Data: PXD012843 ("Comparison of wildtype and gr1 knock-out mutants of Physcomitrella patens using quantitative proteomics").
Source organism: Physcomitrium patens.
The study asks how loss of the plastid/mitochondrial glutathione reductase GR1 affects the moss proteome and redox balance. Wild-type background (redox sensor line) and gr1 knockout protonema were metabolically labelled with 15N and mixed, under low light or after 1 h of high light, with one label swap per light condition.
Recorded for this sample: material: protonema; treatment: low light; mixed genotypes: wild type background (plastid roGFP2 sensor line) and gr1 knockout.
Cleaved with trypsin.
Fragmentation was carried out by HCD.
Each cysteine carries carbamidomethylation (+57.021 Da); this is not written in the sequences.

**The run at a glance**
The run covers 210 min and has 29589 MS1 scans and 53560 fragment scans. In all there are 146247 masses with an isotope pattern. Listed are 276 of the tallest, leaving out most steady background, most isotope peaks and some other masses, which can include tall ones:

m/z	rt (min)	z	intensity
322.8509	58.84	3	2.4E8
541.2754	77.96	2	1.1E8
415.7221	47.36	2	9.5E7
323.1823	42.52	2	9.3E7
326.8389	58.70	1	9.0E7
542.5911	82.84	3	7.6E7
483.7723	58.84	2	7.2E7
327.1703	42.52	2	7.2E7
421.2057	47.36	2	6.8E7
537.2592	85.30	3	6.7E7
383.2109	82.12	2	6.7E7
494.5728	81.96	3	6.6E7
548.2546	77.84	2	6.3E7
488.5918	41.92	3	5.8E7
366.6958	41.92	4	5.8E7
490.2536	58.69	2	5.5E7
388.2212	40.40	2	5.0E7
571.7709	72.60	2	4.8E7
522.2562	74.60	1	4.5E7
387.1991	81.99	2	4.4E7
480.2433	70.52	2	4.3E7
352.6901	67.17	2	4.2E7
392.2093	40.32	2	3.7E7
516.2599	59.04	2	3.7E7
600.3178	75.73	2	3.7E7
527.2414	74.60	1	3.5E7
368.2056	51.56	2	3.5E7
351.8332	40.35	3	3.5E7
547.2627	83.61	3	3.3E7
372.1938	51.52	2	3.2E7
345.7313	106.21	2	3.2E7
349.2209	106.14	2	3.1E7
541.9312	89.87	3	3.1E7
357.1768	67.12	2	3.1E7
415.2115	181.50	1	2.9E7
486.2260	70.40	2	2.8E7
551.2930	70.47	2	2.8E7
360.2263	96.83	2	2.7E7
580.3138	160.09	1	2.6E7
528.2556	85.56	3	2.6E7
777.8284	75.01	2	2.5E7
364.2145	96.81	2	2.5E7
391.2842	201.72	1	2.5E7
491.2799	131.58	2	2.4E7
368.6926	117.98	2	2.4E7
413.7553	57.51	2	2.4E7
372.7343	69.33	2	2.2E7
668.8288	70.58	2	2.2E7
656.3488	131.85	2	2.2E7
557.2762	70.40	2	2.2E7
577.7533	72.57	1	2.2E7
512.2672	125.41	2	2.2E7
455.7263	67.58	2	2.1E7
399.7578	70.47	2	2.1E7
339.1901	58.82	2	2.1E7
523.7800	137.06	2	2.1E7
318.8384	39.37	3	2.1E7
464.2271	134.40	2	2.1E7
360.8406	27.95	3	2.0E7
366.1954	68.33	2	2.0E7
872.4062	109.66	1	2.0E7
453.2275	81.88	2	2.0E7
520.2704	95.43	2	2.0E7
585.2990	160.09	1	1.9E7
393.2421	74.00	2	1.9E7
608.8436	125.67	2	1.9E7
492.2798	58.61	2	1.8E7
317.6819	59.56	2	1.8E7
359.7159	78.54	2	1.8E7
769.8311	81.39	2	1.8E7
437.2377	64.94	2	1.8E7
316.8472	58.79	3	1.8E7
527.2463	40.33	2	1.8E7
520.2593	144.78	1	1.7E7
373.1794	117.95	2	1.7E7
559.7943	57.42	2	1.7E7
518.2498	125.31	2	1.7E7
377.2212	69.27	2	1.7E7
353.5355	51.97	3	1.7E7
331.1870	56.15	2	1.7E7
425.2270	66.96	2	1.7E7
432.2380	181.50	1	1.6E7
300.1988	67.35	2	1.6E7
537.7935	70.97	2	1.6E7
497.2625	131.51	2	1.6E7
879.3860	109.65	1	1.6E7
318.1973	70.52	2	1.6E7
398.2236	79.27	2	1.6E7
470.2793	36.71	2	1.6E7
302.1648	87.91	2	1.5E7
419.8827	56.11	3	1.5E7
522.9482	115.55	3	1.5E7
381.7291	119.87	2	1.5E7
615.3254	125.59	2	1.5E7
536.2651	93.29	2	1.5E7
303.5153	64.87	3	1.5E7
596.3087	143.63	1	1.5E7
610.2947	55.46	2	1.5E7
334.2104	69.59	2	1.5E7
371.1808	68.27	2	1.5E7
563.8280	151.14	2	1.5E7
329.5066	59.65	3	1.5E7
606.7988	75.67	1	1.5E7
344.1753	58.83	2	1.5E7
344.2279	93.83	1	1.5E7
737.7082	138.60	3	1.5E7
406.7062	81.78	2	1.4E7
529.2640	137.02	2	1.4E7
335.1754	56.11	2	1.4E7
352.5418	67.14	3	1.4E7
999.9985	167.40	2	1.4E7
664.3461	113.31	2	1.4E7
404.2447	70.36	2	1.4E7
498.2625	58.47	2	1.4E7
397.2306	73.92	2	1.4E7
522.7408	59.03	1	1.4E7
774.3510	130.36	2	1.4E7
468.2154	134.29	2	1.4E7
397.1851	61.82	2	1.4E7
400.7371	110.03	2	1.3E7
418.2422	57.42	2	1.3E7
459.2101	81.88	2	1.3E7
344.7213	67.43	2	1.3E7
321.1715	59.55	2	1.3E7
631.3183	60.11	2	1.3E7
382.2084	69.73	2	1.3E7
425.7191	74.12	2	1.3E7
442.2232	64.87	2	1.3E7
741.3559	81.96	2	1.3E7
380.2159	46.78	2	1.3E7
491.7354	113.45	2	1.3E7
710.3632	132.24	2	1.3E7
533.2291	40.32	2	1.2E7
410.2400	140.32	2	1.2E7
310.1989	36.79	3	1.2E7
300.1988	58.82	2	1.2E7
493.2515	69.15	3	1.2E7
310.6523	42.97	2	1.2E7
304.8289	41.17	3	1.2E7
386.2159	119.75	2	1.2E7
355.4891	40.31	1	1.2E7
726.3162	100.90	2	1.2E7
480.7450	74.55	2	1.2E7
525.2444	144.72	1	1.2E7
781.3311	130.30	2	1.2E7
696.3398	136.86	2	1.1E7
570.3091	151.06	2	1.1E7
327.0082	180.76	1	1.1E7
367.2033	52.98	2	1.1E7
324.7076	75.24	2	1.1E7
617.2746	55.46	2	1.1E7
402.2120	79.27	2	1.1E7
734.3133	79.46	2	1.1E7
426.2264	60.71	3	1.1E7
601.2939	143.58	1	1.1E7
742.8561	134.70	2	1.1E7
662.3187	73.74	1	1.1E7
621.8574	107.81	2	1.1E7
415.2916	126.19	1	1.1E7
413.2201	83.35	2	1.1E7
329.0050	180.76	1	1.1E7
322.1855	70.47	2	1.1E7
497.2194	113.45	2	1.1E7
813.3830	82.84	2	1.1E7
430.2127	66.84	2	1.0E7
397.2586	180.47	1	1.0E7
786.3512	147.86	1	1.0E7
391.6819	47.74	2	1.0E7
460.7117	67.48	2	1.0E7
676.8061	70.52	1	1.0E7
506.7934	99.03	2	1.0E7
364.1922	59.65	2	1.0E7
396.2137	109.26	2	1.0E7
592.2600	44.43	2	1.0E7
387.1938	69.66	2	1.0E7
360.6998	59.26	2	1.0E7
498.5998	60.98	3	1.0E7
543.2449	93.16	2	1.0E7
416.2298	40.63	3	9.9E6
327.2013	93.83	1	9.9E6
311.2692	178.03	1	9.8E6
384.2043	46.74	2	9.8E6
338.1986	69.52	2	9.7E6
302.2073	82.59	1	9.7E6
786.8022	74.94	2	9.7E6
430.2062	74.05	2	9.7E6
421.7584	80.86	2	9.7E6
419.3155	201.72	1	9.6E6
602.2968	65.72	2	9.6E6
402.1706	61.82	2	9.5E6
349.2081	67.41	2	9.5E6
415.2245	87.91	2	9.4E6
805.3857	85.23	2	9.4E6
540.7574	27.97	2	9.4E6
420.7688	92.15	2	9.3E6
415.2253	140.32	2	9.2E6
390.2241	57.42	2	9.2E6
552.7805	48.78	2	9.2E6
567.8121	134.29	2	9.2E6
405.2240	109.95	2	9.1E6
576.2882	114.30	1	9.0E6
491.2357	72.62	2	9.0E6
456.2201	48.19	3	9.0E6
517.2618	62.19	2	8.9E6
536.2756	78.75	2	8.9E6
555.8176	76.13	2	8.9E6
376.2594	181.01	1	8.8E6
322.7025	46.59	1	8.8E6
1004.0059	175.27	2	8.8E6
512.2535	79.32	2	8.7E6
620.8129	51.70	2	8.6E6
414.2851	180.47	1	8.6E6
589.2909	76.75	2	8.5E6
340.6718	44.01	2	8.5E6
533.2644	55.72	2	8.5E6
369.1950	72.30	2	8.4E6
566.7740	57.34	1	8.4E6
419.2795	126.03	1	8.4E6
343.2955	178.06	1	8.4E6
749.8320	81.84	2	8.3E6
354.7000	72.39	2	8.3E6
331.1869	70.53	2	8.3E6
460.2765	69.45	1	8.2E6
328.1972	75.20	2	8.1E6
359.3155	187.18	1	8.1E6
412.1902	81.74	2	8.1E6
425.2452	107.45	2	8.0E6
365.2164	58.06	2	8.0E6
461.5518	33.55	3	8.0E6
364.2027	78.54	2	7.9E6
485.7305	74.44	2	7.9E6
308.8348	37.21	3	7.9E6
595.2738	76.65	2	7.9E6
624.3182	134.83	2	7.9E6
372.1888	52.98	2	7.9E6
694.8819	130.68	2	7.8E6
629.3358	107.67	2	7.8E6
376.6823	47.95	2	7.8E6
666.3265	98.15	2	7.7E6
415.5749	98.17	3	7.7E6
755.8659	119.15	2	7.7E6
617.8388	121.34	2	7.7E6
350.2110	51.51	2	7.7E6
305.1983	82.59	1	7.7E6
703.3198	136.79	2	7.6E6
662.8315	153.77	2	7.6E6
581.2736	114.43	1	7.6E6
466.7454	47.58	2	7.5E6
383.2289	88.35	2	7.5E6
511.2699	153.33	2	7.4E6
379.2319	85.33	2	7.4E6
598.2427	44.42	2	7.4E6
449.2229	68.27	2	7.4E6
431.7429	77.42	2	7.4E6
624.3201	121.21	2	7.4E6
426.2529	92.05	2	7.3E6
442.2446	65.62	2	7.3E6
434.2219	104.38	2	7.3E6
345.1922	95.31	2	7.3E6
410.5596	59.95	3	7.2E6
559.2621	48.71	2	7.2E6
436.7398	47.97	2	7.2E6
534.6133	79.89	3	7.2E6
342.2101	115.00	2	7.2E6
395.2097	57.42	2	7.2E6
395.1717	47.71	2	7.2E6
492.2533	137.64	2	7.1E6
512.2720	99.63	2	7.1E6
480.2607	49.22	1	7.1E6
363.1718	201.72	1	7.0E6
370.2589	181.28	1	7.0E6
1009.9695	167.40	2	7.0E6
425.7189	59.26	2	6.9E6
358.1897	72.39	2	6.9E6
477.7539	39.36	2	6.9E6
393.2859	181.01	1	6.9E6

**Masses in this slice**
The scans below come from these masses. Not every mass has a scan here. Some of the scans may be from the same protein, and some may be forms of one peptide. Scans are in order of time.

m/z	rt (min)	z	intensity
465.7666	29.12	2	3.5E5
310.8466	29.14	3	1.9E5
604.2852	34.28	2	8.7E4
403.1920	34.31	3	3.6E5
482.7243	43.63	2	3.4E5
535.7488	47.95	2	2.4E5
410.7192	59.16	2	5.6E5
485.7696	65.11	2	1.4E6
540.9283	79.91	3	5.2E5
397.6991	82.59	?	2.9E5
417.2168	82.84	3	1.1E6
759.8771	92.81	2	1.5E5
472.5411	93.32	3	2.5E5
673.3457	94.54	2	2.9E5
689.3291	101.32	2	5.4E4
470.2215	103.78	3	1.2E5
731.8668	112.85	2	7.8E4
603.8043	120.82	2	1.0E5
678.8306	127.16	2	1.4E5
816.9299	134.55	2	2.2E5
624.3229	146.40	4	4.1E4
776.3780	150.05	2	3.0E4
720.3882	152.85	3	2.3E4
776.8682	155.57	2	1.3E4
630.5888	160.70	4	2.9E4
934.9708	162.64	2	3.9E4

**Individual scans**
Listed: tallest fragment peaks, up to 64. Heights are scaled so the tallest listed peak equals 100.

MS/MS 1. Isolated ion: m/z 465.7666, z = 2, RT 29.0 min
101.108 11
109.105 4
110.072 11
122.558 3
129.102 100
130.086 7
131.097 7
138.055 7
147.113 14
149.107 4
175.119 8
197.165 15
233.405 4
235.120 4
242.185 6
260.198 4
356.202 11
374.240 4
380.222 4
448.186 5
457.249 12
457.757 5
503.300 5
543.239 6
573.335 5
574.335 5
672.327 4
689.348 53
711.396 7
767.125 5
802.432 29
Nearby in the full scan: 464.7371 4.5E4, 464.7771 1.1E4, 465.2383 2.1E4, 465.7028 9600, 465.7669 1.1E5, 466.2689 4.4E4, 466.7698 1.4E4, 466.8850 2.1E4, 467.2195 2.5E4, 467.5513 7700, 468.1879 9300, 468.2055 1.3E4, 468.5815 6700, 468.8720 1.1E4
Matched peaks:
y1 +K: 147.113
y2 +L: 260.198
y3 +N: 374.240
y6 +AED: 689.348
y7 +I: 802.432
b2 +KI: 242.185
y1-H2O: 129.102
y1-NH3: 130.086
y6-NH3: 672.327
a1: 101.108
precursor-NH3++: 457.249
Candidate: KIAEDNLK (99%)

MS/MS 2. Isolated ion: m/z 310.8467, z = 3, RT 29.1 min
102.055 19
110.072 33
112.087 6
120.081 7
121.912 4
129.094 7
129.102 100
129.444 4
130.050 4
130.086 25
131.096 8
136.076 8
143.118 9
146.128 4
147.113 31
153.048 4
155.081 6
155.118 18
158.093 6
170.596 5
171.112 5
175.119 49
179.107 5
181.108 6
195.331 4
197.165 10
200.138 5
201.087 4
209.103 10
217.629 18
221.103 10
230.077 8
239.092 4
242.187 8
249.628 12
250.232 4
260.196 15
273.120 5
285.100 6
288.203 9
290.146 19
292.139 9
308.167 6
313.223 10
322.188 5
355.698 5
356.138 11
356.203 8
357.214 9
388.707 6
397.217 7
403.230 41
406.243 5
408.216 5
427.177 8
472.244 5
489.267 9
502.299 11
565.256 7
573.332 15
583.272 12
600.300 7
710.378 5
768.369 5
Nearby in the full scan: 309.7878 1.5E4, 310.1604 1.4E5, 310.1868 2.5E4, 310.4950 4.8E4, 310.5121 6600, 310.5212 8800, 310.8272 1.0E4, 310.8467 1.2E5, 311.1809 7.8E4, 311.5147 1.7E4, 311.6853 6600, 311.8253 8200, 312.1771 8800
The same neutral mass as scan 1, at another charge and at about the same time. The peaks in common include scan 1's b2, y1 and y2.
Matched peaks:
y1 +K: 147.113
y2 +L: 260.196
y4 +DN: 489.267
b2 +KI: 242.187
b3 +A: 313.223
y1-H2O: 129.102
y1-NH3: 130.086
y3-NH3: 357.214
y3-NH3++: 179.107
y4-NH3: 472.244
y5-H2O: 600.300
imm(E): 102.055
Candidate: KIAEDNLK (98%)
Probably mixed in: AM(ox)HAVLDR [z=3] - y1 175.119, y2 290.146, b3 356.138, y3 403.230, b4 427.177, y4 502.299, y5 573.332

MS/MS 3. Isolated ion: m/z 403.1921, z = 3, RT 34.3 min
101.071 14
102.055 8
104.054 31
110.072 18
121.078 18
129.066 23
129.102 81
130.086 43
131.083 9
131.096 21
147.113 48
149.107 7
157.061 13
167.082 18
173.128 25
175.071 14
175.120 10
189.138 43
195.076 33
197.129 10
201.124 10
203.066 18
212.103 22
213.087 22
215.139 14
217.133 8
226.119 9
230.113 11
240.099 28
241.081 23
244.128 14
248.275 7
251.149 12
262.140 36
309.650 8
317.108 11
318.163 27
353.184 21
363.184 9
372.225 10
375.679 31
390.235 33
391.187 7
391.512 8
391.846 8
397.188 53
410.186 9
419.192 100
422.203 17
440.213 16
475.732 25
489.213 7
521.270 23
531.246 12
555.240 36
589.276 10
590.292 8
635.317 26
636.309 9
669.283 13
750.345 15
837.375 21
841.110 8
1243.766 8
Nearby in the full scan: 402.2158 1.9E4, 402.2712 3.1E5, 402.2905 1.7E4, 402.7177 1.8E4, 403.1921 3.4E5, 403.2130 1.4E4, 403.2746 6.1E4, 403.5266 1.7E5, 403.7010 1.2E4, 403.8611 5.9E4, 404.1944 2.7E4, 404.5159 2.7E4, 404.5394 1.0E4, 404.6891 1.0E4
Matched peaks:
y1 +K: 147.113
y2 +D: 262.140
y3 +K: 390.235
y4 +M: 521.270
y5 +N: 635.317
y5++: 318.163
y6 +D: 750.345
y6++: 375.679
y7 +S: 837.375
y7++: 419.192
y8++ +L: 475.732
y1-H2O: 129.102
y1-NH3: 130.086
y2-H2O: 244.128
y3-H2O: 372.225
y5-NH3++: 309.650
y7-H2O++: 410.186
y9-H2O++: 531.246
b2-H2O: 240.099
b2-NH3: 241.081
b3-H2O: 353.184
b4-H2O: 440.213
b5-H2O: 555.240
b6-H2O: 669.283
a1: 101.071
a2: 230.113
precursor-H2O+++: 397.188
int. LS-CO: 173.128
int. SD-CO: 175.071
int. LS: 201.124
int. SD: 203.066
int. SDN: 317.108
int. DNMK: 489.213
imm(E): 102.055
imm(M): 104.054
Candidate: QELSDNMKDK (99%)

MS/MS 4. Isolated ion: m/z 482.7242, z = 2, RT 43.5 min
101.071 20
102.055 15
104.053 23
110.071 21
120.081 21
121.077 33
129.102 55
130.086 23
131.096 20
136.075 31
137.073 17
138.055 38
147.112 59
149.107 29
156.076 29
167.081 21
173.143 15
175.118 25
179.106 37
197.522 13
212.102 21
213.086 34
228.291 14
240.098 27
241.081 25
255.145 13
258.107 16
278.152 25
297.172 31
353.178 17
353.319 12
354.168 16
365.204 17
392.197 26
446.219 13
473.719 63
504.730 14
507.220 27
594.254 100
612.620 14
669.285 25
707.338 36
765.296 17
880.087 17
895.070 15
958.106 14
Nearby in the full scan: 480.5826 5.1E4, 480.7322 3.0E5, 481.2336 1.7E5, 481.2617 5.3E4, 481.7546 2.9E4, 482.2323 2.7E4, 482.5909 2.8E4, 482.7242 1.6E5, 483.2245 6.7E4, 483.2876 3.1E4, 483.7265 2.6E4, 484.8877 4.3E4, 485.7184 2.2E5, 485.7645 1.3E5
Against scan 3, this peptide measures about 243.12 Da lighter. Shared peaks include that scan's y1. Shifted by that mass, divided by the ion's charge: that scan's y4 to 278.152 (y2 here), y5 to 392.197 (y3 here), y6 to 507.220 (y4 here), y7 to 594.254 (y5 here), y8++ to 354.168 (y6++ here).
Matched peaks:
y1 +K: 147.112
y2 +M: 278.152
y3 +N: 392.197
y4 +D: 507.220
y5 +S: 594.254
y6 +L: 707.338
y6++: 354.168
b2 +QE: 258.107
y1-H2O: 129.102
y1-NH3: 130.086
b2-H2O: 240.098
b2-NH3: 241.081
b3-H2O: 353.178
b6-H2O: 669.285
a1: 101.071
precursor-H2O++: 473.719
imm(E): 102.055
imm(M): 104.053
Candidate: QELSDNMK (99%)

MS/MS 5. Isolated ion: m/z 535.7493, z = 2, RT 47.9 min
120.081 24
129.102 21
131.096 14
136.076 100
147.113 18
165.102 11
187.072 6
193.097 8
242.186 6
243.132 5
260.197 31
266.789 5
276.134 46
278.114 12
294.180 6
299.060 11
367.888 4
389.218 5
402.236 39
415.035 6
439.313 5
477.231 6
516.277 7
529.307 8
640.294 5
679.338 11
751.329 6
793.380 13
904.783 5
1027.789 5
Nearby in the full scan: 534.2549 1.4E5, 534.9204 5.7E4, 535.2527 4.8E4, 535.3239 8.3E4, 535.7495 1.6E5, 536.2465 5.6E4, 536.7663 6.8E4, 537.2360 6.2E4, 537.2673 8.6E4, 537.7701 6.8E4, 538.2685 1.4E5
Matched peaks:
y1 +K: 147.113
y4 +PGT: 402.236
y5 +N: 516.277
y6 +Y: 679.338
y7 +N: 793.380
b3 +GGY: 278.114
y1-H2O: 129.102
imm(Y): 136.076
Candidate: GGYNYNPGTK (99%)

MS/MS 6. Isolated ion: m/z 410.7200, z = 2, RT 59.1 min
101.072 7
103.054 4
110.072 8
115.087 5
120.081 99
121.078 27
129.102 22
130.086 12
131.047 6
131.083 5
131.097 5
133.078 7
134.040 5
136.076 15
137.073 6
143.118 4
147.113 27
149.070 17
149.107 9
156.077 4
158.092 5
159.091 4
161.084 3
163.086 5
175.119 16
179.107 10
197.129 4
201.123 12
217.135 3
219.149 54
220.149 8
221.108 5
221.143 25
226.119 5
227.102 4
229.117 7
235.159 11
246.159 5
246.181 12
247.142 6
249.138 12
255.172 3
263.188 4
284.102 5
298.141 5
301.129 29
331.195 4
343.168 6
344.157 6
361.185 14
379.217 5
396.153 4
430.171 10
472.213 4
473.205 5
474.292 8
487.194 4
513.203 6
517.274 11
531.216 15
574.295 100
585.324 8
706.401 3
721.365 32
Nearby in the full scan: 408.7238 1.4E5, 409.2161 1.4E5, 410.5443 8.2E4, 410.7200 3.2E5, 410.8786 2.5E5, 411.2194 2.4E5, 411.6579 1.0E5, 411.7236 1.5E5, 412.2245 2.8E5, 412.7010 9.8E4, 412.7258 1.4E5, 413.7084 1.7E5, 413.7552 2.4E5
Matched peaks:
y1 +R: 175.119
y4 +VEN: 517.274
y5 +G: 574.295
y6 +F: 721.365
y6++: 361.185
b2 +VF: 247.142
y1-NH3: 158.092
a2: 219.149
int. VE-CO: 201.123
int. VE: 229.117
imm(F): 120.081
Candidate: VFGVENR (35%)

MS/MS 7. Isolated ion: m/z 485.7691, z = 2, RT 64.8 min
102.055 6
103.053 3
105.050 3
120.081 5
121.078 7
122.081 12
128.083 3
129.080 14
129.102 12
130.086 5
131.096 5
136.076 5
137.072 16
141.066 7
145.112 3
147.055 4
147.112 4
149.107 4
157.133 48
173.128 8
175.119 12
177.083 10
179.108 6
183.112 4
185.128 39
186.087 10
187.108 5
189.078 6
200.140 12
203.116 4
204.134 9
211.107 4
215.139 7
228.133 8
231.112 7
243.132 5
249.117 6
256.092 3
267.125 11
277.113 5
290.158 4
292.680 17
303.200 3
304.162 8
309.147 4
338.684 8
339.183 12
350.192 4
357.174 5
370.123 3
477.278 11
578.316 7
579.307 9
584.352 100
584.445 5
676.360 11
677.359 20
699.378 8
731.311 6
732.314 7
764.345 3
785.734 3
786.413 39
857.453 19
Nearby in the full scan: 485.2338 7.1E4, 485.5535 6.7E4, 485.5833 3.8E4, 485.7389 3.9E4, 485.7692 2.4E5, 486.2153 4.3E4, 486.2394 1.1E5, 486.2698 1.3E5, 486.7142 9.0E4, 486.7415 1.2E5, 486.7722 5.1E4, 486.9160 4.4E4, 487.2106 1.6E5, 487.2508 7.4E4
Matched peaks:
y1 +R: 175.119
y5: 584.352
y5++: 292.680
y6 +D: 699.378
y6++: 350.192
y7 +S: 786.413
y8 +A: 857.453
b2 +IA: 185.128
a2: 157.133
Candidate: IASDPAQLR (99%)

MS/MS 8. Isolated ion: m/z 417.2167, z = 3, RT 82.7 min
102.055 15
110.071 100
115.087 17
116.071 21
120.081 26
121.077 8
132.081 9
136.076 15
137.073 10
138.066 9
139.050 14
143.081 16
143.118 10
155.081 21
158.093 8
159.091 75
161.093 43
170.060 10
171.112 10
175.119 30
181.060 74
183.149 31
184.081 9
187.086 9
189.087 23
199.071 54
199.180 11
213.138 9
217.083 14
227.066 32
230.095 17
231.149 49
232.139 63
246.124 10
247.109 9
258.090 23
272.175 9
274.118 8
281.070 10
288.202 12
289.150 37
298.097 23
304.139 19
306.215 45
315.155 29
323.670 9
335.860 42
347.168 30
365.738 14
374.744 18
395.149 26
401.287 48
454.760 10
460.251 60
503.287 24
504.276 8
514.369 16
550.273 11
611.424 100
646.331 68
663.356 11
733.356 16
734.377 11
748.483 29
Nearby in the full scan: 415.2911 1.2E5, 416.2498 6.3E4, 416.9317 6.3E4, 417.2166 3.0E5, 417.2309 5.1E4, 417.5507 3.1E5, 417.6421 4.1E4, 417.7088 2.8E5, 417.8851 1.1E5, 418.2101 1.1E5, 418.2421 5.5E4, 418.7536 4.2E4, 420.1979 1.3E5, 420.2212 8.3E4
Matched peaks:
y1 +R: 175.119
y2 +I: 288.202
y3 +L: 401.287
y4 +I: 514.369
y5 +P: 611.424
y5++: 306.215
y6 +H: 748.483
y6++: 374.744
y7++ +C: 454.760
y8++ +P: 503.287
y8+++: 335.860
y1-NH3: 158.093
b2-H2O: 227.066
a1: 102.055
a2: 217.083
int. PCH: 395.149
imm(H): 110.071
Candidate: EDPCHPILIR (99%)

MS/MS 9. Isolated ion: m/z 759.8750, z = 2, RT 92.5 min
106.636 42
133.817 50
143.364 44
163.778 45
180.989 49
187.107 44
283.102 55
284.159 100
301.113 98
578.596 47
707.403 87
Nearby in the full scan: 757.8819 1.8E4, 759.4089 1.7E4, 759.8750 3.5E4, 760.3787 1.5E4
Matched peaks:
y2 +PA: 187.107
y3 +P: 284.159
y7: 707.403
b3 +EGN: 301.113
b3-H2O: 283.102
Candidate: EGNLPDADPKPTPPA (80%)

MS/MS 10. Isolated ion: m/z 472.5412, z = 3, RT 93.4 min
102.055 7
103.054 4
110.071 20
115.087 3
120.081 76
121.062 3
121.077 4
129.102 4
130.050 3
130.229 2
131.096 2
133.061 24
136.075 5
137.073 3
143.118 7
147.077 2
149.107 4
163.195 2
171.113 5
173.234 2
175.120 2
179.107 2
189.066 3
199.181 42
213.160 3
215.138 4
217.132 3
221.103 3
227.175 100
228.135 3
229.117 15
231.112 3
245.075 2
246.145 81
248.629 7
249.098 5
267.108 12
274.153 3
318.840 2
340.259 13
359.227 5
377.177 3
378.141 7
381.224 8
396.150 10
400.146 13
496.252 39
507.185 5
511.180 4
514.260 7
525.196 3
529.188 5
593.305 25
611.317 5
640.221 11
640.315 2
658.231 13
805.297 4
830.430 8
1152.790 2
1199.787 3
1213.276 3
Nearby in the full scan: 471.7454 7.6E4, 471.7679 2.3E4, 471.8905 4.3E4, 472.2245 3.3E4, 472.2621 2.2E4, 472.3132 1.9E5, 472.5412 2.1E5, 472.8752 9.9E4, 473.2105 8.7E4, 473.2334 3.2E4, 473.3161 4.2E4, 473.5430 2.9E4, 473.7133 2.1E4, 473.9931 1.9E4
Matched peaks:
y3 +HED: 400.146
y4 +E: 529.188
y5 +E: 658.231
y6 +F: 805.297
b4: 514.260
b5 +P: 611.317
y2-H2O: 245.075
y4-H2O: 511.180
y5-H2O: 640.221
b3-H2O: 381.224
b4-H2O: 496.252
b4-H2O++: 248.629
b5-H2O: 593.305
a1: 102.055
a2: 215.138
int. EEH-H2O: 378.141
int. EEH: 396.150
int. EEHE: 525.196
imm(H): 110.071
imm(F): 120.081
Candidate: ELRDPFEEHED (99%)

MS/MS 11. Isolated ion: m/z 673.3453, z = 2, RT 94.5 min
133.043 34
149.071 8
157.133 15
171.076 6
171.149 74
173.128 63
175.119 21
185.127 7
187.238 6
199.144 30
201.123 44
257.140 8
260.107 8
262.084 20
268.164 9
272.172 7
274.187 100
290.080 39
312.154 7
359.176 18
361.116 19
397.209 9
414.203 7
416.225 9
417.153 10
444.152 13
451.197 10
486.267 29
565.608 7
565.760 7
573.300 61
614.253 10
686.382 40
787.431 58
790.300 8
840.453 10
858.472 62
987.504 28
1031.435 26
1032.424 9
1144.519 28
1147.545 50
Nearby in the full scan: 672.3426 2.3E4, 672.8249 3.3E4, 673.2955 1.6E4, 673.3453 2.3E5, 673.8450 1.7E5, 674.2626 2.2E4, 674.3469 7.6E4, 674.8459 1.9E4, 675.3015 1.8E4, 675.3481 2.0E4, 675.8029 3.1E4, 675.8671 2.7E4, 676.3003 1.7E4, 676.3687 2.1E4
Matched peaks:
y1 +R: 175.119
y2 +V: 274.187
y4 +PD: 486.267
y5 +S: 573.300
y6 +L: 686.382
y7 +T: 787.431
y8 +A: 858.472
y9 +E: 987.504
y10 +C: 1147.545
b2 +VV: 199.144
b3 +C: 359.176
y8-H2O: 840.453
y10-NH3++: 565.760
a2: 171.149
int. LS-CO: 173.128
int. LS: 201.123
int. VC: 260.107
int. CE-CO: 262.084
int. CE: 290.080
int. PDV: 312.154
int. CEA: 361.116
imm(C(cam)): 133.043
Candidate: VVCEATLSPDVR (99%)

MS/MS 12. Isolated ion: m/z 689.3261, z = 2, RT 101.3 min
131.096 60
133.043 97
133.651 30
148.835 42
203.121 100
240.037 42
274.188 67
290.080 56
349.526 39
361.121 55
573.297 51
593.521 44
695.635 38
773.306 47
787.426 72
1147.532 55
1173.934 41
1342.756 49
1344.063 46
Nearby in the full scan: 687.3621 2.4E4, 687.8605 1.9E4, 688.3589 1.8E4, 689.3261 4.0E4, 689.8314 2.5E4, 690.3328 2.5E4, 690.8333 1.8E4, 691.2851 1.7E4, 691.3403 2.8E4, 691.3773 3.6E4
Matched peaks:
y2 +VR: 274.188
y5 +SPD: 573.297
y7 +TL: 787.426
y10 +CEA: 1147.532
a2: 203.121
imm(C(cam)): 133.043
Candidate: MVCEATLSPDVR (90%)

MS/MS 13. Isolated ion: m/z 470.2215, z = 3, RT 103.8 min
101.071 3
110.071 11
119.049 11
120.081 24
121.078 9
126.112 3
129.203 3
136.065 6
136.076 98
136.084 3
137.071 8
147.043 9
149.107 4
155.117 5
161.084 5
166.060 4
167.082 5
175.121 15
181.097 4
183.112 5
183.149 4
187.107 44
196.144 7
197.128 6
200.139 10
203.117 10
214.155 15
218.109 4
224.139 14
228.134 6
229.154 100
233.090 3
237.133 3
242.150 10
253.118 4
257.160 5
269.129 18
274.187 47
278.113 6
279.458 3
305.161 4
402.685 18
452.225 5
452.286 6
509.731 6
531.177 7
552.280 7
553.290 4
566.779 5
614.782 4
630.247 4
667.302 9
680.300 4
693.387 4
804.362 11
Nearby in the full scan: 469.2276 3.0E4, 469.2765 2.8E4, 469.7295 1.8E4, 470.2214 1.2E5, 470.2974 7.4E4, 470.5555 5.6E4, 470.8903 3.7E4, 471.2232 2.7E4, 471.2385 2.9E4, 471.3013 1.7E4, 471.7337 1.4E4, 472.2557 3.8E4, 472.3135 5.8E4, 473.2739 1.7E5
Matched peaks:
y1 +R: 175.121
y2 +V: 274.187
y4 +YD: 552.280
y5 +D: 667.302
y6 +H: 804.362
y6++: 402.685
y7++ +V: 452.225
y8++ +D: 509.731
b2 +YN: 278.113
y2-NH3: 257.160
y10-NH3++: 614.782
imm(H): 110.071
imm(Y): 136.076
Candidate: YNIDVHDYDVR (99%)

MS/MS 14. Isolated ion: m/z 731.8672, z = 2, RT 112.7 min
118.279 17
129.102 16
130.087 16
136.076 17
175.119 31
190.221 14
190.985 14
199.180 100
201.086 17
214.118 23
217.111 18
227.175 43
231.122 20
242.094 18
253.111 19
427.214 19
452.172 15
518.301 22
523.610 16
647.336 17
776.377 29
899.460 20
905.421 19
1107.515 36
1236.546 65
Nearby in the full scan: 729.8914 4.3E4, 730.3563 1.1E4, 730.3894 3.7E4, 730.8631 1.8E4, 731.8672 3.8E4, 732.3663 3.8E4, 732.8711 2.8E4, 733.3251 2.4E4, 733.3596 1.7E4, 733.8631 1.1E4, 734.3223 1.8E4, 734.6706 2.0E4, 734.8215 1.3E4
Matched peaks:
y1 +R: 175.119
y5: 647.336
y6 +E: 776.377
y7 +E: 905.421
y9 +TT: 1107.515
b2 +LL: 227.175
a2: 199.180
Candidate: LLETTEEELTER (99%)

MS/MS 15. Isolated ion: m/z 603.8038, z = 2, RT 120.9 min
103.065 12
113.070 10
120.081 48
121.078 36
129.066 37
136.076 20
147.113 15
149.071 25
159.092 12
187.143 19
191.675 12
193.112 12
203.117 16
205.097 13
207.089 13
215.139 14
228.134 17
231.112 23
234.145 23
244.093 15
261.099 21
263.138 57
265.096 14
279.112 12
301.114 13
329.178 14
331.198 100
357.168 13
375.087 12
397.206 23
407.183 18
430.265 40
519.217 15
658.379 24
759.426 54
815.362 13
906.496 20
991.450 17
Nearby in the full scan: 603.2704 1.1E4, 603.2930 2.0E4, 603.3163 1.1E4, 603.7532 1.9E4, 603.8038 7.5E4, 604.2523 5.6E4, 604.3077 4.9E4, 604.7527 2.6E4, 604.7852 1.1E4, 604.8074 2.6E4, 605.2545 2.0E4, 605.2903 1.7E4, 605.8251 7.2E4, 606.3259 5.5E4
Matched peaks: no ion series assigned
Candidate: no peptide assigned

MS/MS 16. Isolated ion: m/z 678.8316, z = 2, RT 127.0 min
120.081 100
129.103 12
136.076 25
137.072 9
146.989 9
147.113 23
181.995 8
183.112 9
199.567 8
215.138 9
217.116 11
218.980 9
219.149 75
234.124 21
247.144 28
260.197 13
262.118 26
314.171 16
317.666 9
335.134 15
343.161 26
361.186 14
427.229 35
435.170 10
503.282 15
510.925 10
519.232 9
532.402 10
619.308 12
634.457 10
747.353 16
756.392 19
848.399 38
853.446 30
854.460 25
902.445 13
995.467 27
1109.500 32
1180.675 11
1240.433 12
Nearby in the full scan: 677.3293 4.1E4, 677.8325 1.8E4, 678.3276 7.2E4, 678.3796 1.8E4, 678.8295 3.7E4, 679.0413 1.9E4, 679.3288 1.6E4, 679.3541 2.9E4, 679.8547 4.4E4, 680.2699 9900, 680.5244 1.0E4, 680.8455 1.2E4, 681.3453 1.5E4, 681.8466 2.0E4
Matched peaks:
y1 +K: 147.113
y2 +L: 260.197
y4 +QD: 503.282
y6 +ED: 747.353
y7 +T: 848.399
y8 +F: 995.467
y9 +N: 1109.500
b2 +VF: 247.144
b3 +N: 361.186
y1-H2O: 129.103
a2: 219.149
int. FN-CO: 234.124
int. FN: 262.118
imm(F): 120.081
Candidate: VFNFTEDQDLK selected as M+1 (99%)

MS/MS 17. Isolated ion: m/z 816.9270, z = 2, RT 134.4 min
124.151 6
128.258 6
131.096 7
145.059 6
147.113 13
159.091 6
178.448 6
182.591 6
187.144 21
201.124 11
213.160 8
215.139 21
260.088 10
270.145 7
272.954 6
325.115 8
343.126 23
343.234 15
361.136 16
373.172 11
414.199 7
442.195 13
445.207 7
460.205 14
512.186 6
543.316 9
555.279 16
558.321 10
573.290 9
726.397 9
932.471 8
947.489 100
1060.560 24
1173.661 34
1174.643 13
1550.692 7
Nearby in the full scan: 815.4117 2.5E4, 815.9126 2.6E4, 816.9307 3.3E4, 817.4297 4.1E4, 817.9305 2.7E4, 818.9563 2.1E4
Matched peaks:
y1 +K: 147.113
y3 +PV: 343.234
y6 +GGT: 558.321
y9 +PEY: 947.489
y10 +L: 1060.560
y11 +L: 1173.661
b2 +SG: 145.059
b3 +D: 260.088
b4 +T: 361.136
b5 +V: 460.205
b6 +L: 573.290
b4-H2O: 343.126
b5-H2O: 442.195
b6-H2O: 555.279
int. TV: 201.124
int. VL: 213.160
int. GDTV: 373.172
Candidate: SGDTVLLPEYGGTPVK (99%)

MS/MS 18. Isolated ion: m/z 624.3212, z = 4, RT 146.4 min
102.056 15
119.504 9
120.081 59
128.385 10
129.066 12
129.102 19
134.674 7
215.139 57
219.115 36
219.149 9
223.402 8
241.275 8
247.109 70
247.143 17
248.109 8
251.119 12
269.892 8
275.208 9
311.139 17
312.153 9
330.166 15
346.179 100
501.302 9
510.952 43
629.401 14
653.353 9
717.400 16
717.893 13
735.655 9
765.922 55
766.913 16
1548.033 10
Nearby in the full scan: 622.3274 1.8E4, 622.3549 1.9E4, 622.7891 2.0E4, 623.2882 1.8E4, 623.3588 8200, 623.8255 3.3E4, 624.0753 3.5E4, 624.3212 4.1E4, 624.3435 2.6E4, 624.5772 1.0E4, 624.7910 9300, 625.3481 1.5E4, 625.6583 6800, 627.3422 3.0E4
Matched peaks:
y2 +KK: 275.208
y4 +PE: 501.302
y5 +K: 629.401
y12++: 717.400
y13++ +P: 765.922
y13+++: 510.952
b3 +LSE: 330.166
y1-H2O: 129.102
b3-H2O: 312.153
imm(E): 102.056
imm(F): 120.081
Candidate: LSEIGAEFDPPQGFFLDKPEKK selected as M+2 (85%)

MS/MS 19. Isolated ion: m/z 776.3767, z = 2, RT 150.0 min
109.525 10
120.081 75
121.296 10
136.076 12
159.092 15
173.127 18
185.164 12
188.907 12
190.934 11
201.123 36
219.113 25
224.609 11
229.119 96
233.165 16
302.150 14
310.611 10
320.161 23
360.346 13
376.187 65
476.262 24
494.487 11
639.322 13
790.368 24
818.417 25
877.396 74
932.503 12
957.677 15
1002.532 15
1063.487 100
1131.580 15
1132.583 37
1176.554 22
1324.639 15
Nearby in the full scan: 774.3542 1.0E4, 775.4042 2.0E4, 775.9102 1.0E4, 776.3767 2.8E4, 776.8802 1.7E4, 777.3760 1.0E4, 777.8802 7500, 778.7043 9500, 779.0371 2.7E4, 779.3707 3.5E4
Matched peaks:
y7: 790.368
y8 +S: 877.396
y9 +W: 1063.487
y10 +L: 1176.554
b2 +VE: 229.119
b3 +F: 376.187
a2: 201.123
imm(F): 120.081
imm(W): 159.092
Candidate: VEFLWSSDEINGR (90%)
Probably mixed in: FATVEAIQVDGPFR [z=2] - b2 219.113, b3 320.161, y4 476.262, y7 818.417, y9 1002.532, y10 1131.580

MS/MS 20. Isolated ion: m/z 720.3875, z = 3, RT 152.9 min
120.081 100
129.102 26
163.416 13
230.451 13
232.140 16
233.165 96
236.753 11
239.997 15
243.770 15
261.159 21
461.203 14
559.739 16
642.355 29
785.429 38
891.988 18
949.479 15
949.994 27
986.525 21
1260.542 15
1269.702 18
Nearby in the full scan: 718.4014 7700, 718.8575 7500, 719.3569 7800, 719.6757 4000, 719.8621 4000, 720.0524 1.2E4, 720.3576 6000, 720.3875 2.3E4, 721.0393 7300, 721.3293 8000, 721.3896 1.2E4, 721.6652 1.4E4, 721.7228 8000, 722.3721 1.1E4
Matched peaks:
y2 +GR: 232.140
y6: 642.355
y9 +ESK: 986.525
y12 +GLI: 1269.702
y17++: 891.988
b2 +FI: 261.159
a2: 233.165
imm(F): 120.081
Candidate: FIDDVGELGLIESKPAIEGR selected as M+1 (90%)

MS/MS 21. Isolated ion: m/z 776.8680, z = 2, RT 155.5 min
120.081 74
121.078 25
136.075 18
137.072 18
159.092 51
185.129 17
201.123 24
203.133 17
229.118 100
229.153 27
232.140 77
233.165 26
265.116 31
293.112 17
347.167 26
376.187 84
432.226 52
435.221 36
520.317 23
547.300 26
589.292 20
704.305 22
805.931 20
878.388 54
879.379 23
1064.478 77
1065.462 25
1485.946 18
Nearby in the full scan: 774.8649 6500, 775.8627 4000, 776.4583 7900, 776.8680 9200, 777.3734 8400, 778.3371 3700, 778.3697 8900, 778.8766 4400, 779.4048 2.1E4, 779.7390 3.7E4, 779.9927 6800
Relative to scan 19, the neutral mass is about 0.98 Da heavier. Shared peaks include scan 19's b2 and b3. Shifted by that mass: scan 19's y8 to 878.388.
Matched peaks:
y2 +GR: 232.140
y3 +N(deam): 347.167
y5 +EI: 589.292
y8 +SSD: 878.388
b2 +VE: 229.118
b3 +F: 376.187
a2: 201.123
imm(F): 120.081
imm(W): 159.092
Candidate: VEFLWSSDEIN(deam)GR (99%)

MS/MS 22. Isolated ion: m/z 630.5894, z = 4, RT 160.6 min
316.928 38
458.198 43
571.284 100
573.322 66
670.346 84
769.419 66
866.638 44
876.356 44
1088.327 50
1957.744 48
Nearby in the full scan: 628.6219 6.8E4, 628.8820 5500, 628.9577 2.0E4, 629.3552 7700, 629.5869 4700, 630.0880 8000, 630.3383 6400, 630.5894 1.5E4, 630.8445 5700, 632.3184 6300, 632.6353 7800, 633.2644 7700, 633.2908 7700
Matched peaks:
b4: 458.198
b5 +L: 571.284
b6 +V: 670.346
b7 +V: 769.419
Candidate: RDADLVVLPTDAVLFEDPEFKK selected as M+2 (60%)

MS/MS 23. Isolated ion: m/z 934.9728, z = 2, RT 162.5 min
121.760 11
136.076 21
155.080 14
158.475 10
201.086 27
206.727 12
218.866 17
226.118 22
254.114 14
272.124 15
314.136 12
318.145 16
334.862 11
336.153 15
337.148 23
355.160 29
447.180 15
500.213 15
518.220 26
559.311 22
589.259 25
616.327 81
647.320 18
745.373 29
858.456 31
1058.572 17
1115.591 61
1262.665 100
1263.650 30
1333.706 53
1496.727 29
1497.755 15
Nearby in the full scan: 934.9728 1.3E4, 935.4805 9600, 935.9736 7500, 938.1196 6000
Matched peaks:
y5: 559.311
y6 +G: 616.327
y7 +E: 745.373
y8 +L: 858.456
y10 +SI: 1058.572
y11 +G: 1115.591
y12 +F: 1262.665
y13 +A: 1333.706
b2 +EA: 201.086
b3 +A: 272.124
b3-H2O: 254.114
b4-H2O: 355.160
b5-H2O: 518.220
b6-H2O: 589.259
int. GP: 155.080
int. ATY-H2O: 318.145
int. ATY: 336.153
imm(Y): 136.076
Candidate: EAATYAFGSILEGPSLDK (99%)

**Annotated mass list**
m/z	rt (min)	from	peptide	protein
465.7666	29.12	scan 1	KIAEDNLK	Importin N-terminal domain-containing protein (A9TD66)
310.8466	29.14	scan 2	KIAEDNLK	Importin N-terminal domain-containing protein (A9TD66)
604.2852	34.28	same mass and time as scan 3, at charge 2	QELSDNMKDK	L-ascorbate peroxidase (A9U1S4)
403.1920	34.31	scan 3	QELSDNMKDK	L-ascorbate peroxidase (A9U1S4)
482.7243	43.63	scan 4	QELSDNMK	L-ascorbate peroxidase (A9U1S4)
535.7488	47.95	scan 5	GGYNYNPGTK	Uncharacterized protein (A9U0G9)
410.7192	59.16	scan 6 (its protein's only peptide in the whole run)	VFGVENR (only a guess)	Vacuolar protein sorting-associated protein 35 (A0A2K1L3R3), if the peptide is right (rests on one peptide)
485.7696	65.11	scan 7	IASDPAQLR	L-ascorbate peroxidase (A9U1S4)
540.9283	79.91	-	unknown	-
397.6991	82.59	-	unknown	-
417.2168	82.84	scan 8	EDPCHPILIR	L-ascorbate peroxidase (A9U1S4)
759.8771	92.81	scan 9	EGNLPDADPKPTPPA (uncertain)	L-ascorbate peroxidase (A9U1S4), if the peptide is right
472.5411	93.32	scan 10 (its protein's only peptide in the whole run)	ELRDPFEEHED	psbN (rests on one peptide)
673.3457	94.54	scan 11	VVCEATLSPDVR	Importin N-terminal domain-containing protein (A9TD66)
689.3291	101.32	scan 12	MVCEATLSPDVR	a variant or close relative of Importin N-terminal domain-containing protein (A9TD66)
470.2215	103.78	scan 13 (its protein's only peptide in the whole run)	YNIDVHDYDVR	Translation initiation factor IF-3 (A0A2K1JGJ2) (rests on one peptide)
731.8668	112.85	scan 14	LLETTEEELTER	DUF3456 domain-containing protein (A0A2K1KVF1)
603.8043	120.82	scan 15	unknown	-
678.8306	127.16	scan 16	VFNFTEDQDLK selected as M+1	Uncharacterized protein (A9U0G9)
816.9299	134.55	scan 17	SGDTVLLPEYGGTPVK	Protein groES (A9T2E1)
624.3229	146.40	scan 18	LSEIGAEFDPPQGFFLDKPEKK selected as M+2	L-ascorbate peroxidase (A9U1S4)
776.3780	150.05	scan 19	VEFLWSSDEINGR	tyrosine--tRNA ligase (A9RKG5)
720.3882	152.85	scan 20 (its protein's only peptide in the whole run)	FIDDVGELGLIESKPAIEGR selected as M+1	Translation initiation factor IF-3 (A0A2K1JGJ2) (rests on one peptide)
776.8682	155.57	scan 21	VEFLWSSDEIN(deam)GR	tyrosine--tRNA ligase (A9RKG5)
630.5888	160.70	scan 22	RDADLVVLPTDAVLFEDPEFKK selected as M+2 (uncertain)	L-ascorbate peroxidase (A9U1S4), if the peptide is right
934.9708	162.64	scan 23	EAATYAFGSILEGPSLDK	Importin N-terminal domain-containing protein (A9TD66)

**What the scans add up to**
- Scans 1, 2, 11, 12 and 23: 4 peptides of Importin N-terminal domain-containing protein (LOC112284502, A9TD66) or of its close relatives.
- Scans 3, 4, 7, 8 and 18: 5 peptides of L-ascorbate peroxidase (LOC112285230, A9U1S4). These scans cover residues 90-98, 110-119, 349-370 and 389-398 of its 440 residues. Scans 9 and 22 may belong here too.
- Scans 5 and 16: 2 peptides of Uncharacterized protein (LOC112293464, A9U0G9). These scans cover residues 98-107 and 121-131 of its 168 residues.
- Scans 13 and 20: 2 peptides of Translation initiation factor IF-3 (LOC112291549, A0A2K1JGJ2). These scans cover residues 193-203 and 241-260 of its 324 residues.